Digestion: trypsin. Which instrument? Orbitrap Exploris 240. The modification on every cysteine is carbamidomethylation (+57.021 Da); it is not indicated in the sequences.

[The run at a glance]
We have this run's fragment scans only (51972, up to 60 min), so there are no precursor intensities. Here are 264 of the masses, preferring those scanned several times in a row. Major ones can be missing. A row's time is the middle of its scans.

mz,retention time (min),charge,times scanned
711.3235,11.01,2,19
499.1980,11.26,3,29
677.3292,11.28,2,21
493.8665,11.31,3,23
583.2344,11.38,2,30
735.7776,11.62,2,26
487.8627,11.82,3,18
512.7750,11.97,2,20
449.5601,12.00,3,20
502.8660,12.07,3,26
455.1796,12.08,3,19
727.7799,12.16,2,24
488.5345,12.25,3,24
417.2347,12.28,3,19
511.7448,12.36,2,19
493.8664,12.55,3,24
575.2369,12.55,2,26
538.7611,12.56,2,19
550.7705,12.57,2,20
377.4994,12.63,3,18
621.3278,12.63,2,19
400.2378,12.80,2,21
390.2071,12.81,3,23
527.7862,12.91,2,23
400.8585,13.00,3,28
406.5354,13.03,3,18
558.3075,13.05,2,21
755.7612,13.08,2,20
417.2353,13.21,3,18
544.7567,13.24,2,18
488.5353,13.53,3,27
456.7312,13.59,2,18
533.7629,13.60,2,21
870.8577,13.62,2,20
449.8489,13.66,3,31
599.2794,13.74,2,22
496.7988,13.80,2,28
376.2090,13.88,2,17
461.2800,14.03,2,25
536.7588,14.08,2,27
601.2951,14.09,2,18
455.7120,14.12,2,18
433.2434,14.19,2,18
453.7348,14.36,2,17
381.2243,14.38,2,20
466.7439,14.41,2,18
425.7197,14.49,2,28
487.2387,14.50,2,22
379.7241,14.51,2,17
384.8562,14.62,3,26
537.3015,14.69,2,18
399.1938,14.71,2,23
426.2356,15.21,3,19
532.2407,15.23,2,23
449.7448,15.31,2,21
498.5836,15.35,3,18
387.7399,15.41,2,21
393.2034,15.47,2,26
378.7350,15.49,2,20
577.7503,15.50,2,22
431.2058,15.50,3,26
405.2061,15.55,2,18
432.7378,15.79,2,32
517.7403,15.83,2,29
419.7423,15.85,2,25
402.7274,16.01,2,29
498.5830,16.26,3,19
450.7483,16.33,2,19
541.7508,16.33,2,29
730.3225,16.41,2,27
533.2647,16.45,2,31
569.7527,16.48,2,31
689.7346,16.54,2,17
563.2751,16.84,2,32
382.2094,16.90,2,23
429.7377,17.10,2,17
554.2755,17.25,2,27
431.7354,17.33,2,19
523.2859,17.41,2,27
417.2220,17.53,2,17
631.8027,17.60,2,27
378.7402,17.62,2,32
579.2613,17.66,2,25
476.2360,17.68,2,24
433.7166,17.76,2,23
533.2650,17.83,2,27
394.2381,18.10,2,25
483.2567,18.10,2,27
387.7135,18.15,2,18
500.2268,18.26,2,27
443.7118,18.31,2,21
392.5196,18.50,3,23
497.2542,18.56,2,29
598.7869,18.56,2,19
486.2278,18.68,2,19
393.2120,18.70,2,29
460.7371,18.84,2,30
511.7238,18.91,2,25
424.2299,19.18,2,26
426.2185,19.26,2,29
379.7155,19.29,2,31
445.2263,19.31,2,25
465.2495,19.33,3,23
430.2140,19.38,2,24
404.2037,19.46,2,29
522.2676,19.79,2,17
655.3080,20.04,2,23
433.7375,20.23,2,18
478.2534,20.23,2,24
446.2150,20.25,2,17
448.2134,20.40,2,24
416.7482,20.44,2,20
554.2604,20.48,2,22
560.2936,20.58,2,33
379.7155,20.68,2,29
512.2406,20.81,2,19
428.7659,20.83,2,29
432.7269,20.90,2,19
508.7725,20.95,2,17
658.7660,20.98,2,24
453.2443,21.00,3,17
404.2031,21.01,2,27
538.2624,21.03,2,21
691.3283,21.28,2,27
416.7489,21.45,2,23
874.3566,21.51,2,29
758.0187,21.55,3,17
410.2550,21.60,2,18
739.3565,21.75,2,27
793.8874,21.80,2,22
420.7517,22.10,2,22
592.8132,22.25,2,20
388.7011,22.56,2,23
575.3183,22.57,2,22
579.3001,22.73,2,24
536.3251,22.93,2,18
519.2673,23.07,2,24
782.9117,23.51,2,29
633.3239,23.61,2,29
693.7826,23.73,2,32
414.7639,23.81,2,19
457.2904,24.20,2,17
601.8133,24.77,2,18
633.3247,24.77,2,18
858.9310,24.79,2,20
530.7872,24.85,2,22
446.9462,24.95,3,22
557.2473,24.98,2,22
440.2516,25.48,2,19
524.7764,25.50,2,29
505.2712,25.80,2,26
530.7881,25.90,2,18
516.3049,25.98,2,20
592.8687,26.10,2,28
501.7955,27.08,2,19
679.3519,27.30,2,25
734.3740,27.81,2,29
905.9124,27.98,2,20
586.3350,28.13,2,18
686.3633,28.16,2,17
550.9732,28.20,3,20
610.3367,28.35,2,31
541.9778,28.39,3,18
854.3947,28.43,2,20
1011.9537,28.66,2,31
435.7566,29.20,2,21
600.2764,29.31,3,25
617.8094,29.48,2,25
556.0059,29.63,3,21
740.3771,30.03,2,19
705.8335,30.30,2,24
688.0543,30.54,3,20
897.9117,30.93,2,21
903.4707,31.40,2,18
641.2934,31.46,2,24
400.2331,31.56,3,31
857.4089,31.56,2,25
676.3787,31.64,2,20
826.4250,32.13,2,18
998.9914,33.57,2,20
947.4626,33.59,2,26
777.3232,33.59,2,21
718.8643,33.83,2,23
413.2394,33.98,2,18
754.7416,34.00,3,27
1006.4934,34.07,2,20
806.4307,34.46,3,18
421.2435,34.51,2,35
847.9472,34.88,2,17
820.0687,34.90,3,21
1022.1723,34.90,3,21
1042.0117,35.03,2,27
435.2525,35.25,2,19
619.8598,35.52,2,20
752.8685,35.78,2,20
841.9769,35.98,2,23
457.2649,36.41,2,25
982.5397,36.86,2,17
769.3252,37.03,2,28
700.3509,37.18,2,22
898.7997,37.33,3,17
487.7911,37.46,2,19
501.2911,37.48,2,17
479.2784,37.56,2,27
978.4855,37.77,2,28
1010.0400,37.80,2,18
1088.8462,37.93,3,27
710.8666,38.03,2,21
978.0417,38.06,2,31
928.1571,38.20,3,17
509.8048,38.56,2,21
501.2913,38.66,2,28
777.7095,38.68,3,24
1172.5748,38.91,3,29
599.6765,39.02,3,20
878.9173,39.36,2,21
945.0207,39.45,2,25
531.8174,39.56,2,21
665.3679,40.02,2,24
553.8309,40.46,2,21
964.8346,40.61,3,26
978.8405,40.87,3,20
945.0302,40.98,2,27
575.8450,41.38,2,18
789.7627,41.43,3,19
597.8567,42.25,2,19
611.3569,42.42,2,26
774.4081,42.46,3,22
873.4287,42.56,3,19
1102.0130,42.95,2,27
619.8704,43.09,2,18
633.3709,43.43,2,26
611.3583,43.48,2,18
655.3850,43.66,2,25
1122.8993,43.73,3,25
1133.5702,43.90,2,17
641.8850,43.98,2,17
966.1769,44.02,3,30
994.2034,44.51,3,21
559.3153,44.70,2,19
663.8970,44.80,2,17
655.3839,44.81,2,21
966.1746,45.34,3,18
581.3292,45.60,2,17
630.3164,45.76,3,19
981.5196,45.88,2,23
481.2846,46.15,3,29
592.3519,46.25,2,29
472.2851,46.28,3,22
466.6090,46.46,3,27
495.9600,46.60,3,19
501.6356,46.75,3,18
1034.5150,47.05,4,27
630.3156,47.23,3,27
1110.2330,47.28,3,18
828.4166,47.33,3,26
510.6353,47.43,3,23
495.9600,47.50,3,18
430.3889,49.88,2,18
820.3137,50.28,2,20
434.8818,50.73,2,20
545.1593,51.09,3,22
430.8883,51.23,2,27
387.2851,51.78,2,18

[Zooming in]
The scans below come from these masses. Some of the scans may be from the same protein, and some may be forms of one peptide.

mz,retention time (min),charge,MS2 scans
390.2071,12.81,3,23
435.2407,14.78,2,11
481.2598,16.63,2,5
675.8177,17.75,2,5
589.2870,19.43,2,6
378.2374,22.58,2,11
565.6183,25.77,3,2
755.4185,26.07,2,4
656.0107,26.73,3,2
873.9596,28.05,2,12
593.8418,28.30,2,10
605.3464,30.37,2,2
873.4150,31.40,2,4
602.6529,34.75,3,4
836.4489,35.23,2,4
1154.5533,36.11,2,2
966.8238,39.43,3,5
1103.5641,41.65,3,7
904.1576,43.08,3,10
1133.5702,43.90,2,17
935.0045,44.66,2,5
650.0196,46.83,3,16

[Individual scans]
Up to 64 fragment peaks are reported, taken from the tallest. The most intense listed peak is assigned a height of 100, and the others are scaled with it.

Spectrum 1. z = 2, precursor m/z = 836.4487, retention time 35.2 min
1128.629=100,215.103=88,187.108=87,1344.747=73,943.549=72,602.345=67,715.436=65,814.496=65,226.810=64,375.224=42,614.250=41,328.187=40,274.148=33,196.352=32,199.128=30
Matched peaks: 375.22 -> y3, 715.44 -> y6, 814.50 -> y7, 943.55 -> y8, 1128.63 -> y10, 215.10 -> b2, 328.19 -> b3, 187.11 -> a2
Best match: DVLSEGQEVIVQVEK
Confidence in the match: 0.99

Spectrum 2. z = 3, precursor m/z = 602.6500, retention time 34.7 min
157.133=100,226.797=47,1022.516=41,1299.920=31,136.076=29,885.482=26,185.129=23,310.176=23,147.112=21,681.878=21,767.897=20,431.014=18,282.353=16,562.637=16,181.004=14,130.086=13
Matched peaks: -
Best match: no peptide assigned

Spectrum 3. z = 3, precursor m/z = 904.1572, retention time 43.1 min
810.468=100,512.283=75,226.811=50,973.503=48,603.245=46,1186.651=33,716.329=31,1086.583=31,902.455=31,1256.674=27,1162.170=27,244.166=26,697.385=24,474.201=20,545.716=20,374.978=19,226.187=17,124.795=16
Matched peaks: -
Best match: no peptide assigned

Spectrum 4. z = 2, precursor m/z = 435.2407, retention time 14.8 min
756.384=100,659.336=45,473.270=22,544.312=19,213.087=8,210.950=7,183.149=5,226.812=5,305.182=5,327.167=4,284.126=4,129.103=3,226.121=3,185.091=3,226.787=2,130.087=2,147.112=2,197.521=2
Matched peaks: 147.11 -> y1, 305.18 -> y3, 473.27 -> y5, 544.31 -> y6, 659.34 -> y7, 756.38 -> y8, 129.10 -> y1-H2O, 130.09 -> y1-NH3, 183.15 -> a2, 185.09 -> internal-PD-CO, 213.09 -> internal-PD, 284.13 -> internal-PDA, 327.17 -> internal-PAGT
Best match: LPDAPAGTK
Confidence in the match: 0.99

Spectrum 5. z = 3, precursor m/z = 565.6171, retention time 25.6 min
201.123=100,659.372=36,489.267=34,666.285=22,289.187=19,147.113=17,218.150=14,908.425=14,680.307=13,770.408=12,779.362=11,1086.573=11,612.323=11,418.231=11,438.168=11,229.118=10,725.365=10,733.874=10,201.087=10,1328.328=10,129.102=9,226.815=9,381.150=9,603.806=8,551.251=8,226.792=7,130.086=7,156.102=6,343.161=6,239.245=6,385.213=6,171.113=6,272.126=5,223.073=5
Matched peaks: 147.11 -> y1, 218.15 -> y2, 289.19 -> y3, 418.23 -> y4, 489.27 -> y5, 659.37 -> y7, 1086.57 -> y11, 612.32 -> y12++, 733.87 -> y14++, 229.12 -> b2, 343.16 -> b3, 666.29 -> b6, 779.36 -> b7, 129.10 -> y1-H2O, 130.09 -> y1-NH3, 770.41 -> y8-NH3, 385.21 -> y8-H2O++, 603.81 -> y12-NH3++, 201.12 -> a2, 171.11 -> internal-GI, 201.09 -> internal-AE, 272.13 -> internal-AEA, 381.15 -> internal-NEH
Best match: DINEHGIEQGLAEAAK
Confidence in the match: 0.99

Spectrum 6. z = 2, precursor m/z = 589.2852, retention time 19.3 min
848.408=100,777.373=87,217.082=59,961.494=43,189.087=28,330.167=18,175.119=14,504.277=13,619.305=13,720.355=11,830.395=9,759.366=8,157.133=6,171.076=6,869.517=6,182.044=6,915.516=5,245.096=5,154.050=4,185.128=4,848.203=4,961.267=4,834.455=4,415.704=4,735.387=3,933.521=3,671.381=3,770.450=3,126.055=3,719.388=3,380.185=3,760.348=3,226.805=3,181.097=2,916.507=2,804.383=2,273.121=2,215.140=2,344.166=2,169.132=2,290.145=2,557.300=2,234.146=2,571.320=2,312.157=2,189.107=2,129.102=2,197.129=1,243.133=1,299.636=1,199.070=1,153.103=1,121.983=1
Matched peaks: 175.12 -> y1, 290.15 -> y2, 504.28 -> y4, 619.31 -> y5, 720.36 -> y6, 777.37 -> y7, 848.41 -> y8, 961.49 -> y9, 217.08 -> b2, 330.17 -> b3, 273.12 -> y2-NH3, 759.37 -> y7-H2O, 760.35 -> y7-NH3, 380.19 -> y7-H2O++, 830.40 -> y8-H2O, 415.70 -> y8-H2O++, 199.07 -> b2-H2O, 312.16 -> b3-H2O, 189.09 -> a2, 157.13 -> internal-LA-CO, 185.13 -> internal-LA, 197.13 -> internal-TL-H2O, 215.14 -> internal-TL, 243.13 -> internal-EL
Best match: SELAGTDTLDR
Confidence in the match: 0.90

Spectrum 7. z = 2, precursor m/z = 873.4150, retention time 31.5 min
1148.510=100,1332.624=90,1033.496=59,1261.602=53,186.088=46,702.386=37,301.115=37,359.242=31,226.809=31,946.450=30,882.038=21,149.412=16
Matched peaks: 359.24 -> y3, 702.39 -> y6, 946.45 -> y8, 1033.50 -> y9, 1148.51 -> y10, 1261.60 -> y11, 1332.62 -> y12, 186.09 -> b2, 301.12 -> b3
Best match: NADLALDSEDVEDLAR
Confidence in the match: 0.99

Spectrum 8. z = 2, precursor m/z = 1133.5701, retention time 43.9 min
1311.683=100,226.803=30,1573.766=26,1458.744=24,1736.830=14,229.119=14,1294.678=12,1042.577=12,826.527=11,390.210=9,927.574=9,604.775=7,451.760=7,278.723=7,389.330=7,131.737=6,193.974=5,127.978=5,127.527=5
Matched peaks: 390.21 -> y4, 826.53 -> y8, 927.57 -> y9, 1042.58 -> y10, 1311.68 -> y13, 1458.74 -> y14, 1573.77 -> y15, 1736.83 -> y16, 229.12 -> b2, 1294.68 -> y13-NH3
Best match: DLLSTYDFPGDDTPIIIGSAR
Confidence in the match: 0.90

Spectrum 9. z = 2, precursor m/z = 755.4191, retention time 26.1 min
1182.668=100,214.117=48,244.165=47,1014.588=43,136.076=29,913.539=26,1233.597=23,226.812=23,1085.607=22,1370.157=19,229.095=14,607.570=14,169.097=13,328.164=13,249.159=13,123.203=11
Matched peaks: 244.17 -> y2, 913.54 -> y9, 1014.59 -> y10, 1085.61 -> y11, 1182.67 -> y12, 214.12 -> b2, 328.16 -> b3, 169.10 -> internal-PA
Best match: VNNPATGEILGTVPK
Confidence in the match: 0.90

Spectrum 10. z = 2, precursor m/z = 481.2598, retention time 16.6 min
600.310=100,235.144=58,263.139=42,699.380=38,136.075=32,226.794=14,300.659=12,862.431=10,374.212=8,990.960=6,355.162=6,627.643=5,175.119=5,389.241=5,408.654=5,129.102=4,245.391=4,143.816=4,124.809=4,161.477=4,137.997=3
Matched peaks: 175.12 -> y1, 374.21 -> y3, 600.31 -> y5, 300.66 -> y5++, 699.38 -> y6, 263.14 -> b2, 235.14 -> a2, 355.16 -> internal-PEQ, 136.08 -> Imm-Y
Best match: VYVPEQAR
Confidence in the match: 0.99

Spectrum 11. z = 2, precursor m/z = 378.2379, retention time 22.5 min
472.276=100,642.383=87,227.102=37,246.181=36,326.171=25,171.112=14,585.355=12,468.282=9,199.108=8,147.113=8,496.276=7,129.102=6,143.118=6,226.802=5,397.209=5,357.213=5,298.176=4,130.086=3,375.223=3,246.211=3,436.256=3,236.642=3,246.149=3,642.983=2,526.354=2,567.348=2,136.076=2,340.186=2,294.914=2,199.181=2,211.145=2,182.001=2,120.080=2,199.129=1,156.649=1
Matched peaks: 147.11 -> y1, 246.18 -> y2, 375.22 -> y3, 472.28 -> y4, 236.64 -> y4++, 585.36 -> y5, 642.38 -> y6, 171.11 -> b2, 129.10 -> y1-H2O, 130.09 -> y1-NH3, 357.21 -> y3-H2O, 567.35 -> y5-H2O, 143.12 -> a2, 199.11 -> internal-PE-CO, 211.15 -> internal-LP, 227.10 -> internal-PE, 326.17 -> internal-PEV, 340.19 -> internal-LPE, 397.21 -> internal-GLPE
Best match: IGLPEVK
Confidence in the match: 0.99

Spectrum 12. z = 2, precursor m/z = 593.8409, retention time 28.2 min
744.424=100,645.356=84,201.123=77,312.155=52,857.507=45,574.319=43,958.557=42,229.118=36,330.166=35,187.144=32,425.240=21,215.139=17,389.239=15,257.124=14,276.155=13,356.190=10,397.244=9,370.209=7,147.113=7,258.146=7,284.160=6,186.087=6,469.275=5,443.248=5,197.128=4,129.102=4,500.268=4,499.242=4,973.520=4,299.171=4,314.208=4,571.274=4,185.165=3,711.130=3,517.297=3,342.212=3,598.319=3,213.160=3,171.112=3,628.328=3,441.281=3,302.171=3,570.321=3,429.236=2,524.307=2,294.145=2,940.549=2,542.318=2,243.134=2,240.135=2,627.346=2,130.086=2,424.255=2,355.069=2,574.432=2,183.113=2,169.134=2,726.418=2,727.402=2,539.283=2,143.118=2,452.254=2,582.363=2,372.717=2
Matched peaks: 147.11 -> y1, 276.16 -> y2, 389.24 -> y3, 517.30 -> y4, 574.32 -> y5, 645.36 -> y6, 744.42 -> y7, 372.72 -> y7++, 857.51 -> y8, 958.56 -> y9, 229.12 -> b2, 330.17 -> b3, 443.25 -> b4, 542.32 -> b5, 129.10 -> y1-H2O, 130.09 -> y1-NH3, 258.15 -> y2-H2O, 500.27 -> y4-NH3, 627.35 -> y6-H2O, 628.33 -> y6-NH3, 726.42 -> y7-H2O, 727.40 -> y7-NH3, 940.55 -> y9-H2O, 312.16 -> b3-H2O, 425.24 -> b4-H2O, 524.31 -> b5-H2O, 201.12 -> a2, 302.17 -> a3, 143.12 -> internal-VA-CO, 171.11 -> internal-VA, 185.17 -> internal-LV-CO, 186.09 -> internal-GQ, 187.14 -> internal-LT-CO, 197.13 -> internal-LT-H2O, 213.16 -> internal-LV, 215.14 -> internal-LT, 243.13 -> internal-IE, 257.12 -> internal-AGQ, 299.17 -> internal-GQI, 314.21 -> internal-TLV, 356.19 -> internal-VAGQ, 370.21 -> internal-AGQI
Best match: DLTLVAGQIEK
Confidence in the match: 0.99

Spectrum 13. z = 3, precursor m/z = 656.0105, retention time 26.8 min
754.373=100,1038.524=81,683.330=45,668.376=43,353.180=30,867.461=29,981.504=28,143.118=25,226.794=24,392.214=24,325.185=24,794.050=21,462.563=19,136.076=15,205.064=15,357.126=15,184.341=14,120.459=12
Matched peaks: 392.21 -> y4, 683.33 -> y6, 754.37 -> y7, 867.46 -> y8, 981.50 -> y10, 1038.52 -> y11, 668.38 -> b8, 353.18 -> b4-NH3, 205.06 -> internal-M(ox)G, 136.08 -> Imm-Y
Best match: QAAVLGAGIM(ox)GGGIAYQSASK
Confidence in the match: 0.90

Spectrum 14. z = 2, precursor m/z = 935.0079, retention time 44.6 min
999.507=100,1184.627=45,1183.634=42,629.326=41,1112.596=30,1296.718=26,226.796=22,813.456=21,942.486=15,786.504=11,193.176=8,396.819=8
Matched peaks: 629.33 -> y5, 942.49 -> y8, 999.51 -> y9, 1112.60 -> y10, 1183.63 -> y11, 1296.72 -> y12, 1184.63 -> y11 13C
Best match: GSIDSLLALGEAIPLEDR
Confidence in the match: 0.90

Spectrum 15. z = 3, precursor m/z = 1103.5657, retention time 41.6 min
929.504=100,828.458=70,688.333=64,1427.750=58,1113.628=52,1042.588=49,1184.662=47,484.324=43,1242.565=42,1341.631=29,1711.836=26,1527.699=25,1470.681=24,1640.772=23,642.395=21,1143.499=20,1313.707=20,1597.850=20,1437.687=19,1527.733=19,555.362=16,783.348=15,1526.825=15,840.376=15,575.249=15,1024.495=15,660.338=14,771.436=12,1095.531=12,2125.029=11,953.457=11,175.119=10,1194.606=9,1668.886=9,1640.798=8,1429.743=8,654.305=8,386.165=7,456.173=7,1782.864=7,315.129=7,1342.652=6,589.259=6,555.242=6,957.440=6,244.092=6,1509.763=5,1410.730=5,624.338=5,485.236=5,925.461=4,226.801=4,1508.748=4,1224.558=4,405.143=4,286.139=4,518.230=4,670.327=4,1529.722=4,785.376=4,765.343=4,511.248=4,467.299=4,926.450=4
Matched peaks: 175.12 -> y1, 484.32 -> y4, 555.36 -> y5, 642.40 -> y6, 771.44 -> y7, 828.46 -> y8, 929.50 -> y9, 1042.59 -> y10, 1113.63 -> y11, 1184.66 -> y12, 1313.71 -> y13, 1427.75 -> y14, 1526.83 -> y15, 1597.85 -> y16, 1668.89 -> y17, 467.30 -> y4-NH3, 1410.73 -> y14-NH3, 244.09 -> internal-NE, 286.14 -> internal-GEV, 315.13 -> internal-NEA, 386.17 -> internal-NEAA, 456.17 -> internal-PGDGE, 555.24 -> internal-PGDGEV
Best match: VAAGEMIPGDGEVIEGIAAVNEAAITGESAPVIR as its M+2 isotope
Confidence in the match: 0.90

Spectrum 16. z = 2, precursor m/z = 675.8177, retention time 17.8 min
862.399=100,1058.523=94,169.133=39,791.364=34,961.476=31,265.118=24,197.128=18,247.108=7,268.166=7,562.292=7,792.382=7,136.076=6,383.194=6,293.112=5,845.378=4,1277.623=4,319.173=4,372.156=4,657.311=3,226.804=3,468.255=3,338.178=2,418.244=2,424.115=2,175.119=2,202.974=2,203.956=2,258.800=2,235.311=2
Matched peaks: 175.12 -> y1, 319.17 -> y3, 418.24 -> y4, 562.29 -> y6, 791.36 -> y8, 862.40 -> y9, 961.48 -> y10, 1058.52 -> y11, 293.11 -> b2, 845.38 -> y9-NH3, 372.16 -> b3-H2O, 265.12 -> a2, 169.13 -> internal-PV-CO, 197.13 -> internal-PV, 268.17 -> internal-PVA, 383.19 -> internal-PVAD, 136.08 -> Imm-Y
Best match: EYPVADNGSVSGR
Confidence in the match: 0.99

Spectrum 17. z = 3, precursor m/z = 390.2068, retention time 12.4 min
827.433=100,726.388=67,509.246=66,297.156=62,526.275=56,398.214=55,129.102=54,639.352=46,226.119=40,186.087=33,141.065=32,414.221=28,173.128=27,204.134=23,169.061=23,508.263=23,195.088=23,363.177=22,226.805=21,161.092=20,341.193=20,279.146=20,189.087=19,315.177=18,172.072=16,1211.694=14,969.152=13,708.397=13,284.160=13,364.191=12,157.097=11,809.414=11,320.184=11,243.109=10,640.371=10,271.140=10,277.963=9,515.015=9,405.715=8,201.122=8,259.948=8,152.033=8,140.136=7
Matched peaks: 204.13 -> y2, 341.19 -> y3, 398.21 -> y4, 526.28 -> y5, 639.35 -> y6, 320.18 -> y6++, 726.39 -> y7, 827.43 -> y8, 414.22 -> y8++, 186.09 -> b2, 243.11 -> b3, 129.10 -> y1-H2O, 509.25 -> y5-NH3, 169.06 -> b2-NH3, 157.10 -> internal-GV, 161.09 -> internal-TS-CO, 172.07 -> internal-NG, 173.13 -> internal-VT-CO, 189.09 -> internal-TS, 195.09 -> internal-GH, 201.12 -> internal-VT, 271.14 -> internal-NGV
Best match: ANGVTSLQGHGK
Confidence in the match: 0.99

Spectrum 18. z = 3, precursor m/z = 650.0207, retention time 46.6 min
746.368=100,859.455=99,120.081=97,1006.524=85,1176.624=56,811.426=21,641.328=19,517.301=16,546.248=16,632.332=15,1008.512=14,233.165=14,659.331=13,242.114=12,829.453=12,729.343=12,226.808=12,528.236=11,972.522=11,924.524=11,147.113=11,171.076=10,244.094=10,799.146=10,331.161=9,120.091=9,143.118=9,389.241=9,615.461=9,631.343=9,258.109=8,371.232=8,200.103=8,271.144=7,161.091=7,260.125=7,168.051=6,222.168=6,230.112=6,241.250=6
Matched peaks: 147.11 -> y1, 389.24 -> y3, 517.30 -> y4, 632.33 -> y5, 746.37 -> y6, 859.46 -> y7, 1006.52 -> y8, 1176.62 -> y10, 260.13 -> b3, 331.16 -> b4, 546.25 -> b6, 659.33 -> b7, 829.45 -> b9, 371.23 -> y3-H2O, 729.34 -> y6-NH3, 171.08 -> b2-H2O, 242.11 -> b3-H2O, 528.24 -> b6-H2O, 641.33 -> b7-H2O, 811.43 -> b9-H2O, 924.52 -> b10-H2O, 161.09 -> a2, 631.34 -> a7, 200.10 -> internal-AQ, 230.11 -> internal-SAA, 244.09 -> internal-DQ, 258.11 -> internal-QE, 120.08 -> Imm-F
Best match: TSAAQSLIGLFLNDQELK
Confidence in the match: 0.99

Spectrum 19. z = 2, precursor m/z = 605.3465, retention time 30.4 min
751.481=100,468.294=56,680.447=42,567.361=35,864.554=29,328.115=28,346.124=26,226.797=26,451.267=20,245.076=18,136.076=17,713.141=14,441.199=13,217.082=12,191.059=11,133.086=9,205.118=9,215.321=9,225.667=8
Matched peaks: 468.29 -> y4, 567.36 -> y5, 680.45 -> y6, 751.48 -> y7, 245.08 -> b2, 346.12 -> b3, 451.27 -> y4-NH3, 328.12 -> b3-H2O, 441.20 -> b4-H2O, 217.08 -> a2
Best match: DETIALVPPVR
Confidence in the match: 0.99

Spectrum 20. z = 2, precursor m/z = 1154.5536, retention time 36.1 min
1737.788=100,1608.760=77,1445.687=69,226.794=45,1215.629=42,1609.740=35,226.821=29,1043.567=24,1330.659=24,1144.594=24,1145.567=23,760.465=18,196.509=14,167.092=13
Matched peaks: 1144.59 -> y11, 1215.63 -> y12, 1330.66 -> y13, 1445.69 -> y14, 1608.76 -> y15, 1737.79 -> y16
Best match: ALTDGIEYDDATDANIEAALAR
Confidence in the match: 0.90

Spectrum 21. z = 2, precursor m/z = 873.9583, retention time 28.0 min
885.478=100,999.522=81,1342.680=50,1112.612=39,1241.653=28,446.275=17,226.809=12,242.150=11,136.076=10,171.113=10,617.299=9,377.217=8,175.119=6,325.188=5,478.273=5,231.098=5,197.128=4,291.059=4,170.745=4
Matched peaks: 175.12 -> y1, 446.28 -> y4, 885.48 -> y8, 999.52 -> y9, 1112.61 -> y10, 1241.65 -> y11, 1342.68 -> y12, 171.11 -> b2, 242.15 -> b3, 617.30 -> b6-H2O, 231.10 -> internal-TE, 325.19 -> internal-INP, 136.08 -> Imm-Y
Best match: LGAYTEINPQVDTGIR
Confidence in the match: 0.99

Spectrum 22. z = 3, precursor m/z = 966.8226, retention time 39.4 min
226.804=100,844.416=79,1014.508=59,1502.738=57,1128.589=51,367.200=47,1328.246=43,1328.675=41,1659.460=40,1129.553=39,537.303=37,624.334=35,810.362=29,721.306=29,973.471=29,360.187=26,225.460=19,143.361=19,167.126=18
Matched peaks: 367.20 -> y3, 537.30 -> y5, 624.33 -> y6, 844.42 -> y8, 1014.51 -> y10, 1128.59 -> y11, 1328.68 -> y13, 1502.74 -> y15
Best match: VNEQPGSASVVQSISSSLNGIGYSGIGYK
Confidence in the match: 0.90

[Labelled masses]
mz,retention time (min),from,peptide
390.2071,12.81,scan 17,ANGVTSLQGHGK
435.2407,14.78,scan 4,LPDAPAGTK
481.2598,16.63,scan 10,VYVPEQAR
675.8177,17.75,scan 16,EYPVADNGSVSGR
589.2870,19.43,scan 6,SELAGTDTLDR
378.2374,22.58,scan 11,IGLPEVK
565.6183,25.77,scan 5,DINEHGIEQGLAEAAK
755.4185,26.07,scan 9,VNNPATGEILGTVPK
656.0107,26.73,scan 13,QAAVLGAGIM(ox)GGGIAYQSASK
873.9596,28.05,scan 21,LGAYTEINPQVDTGIR
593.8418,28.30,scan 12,DLTLVAGQIEK
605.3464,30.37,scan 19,DETIALVPPVR
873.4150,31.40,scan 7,NADLALDSEDVEDLAR
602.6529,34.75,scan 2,unlabelled
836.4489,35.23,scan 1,DVLSEGQEVIVQVEK
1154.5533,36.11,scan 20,ALTDGIEYDDATDANIEAALAR
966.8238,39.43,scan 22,VNEQPGSASVVQSISSSLNGIGYSGIGYK
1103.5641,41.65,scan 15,VAAGEMIPGDGEVIEGIAAVNEAAITGESAPVIR as its M+2 isotope
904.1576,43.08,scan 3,unlabelled
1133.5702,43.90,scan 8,DLLSTYDFPGDDTPIIIGSAR
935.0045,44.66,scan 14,GSIDSLLALGEAIPLEDR
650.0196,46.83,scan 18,TSAAQSLIGLFLNDQELK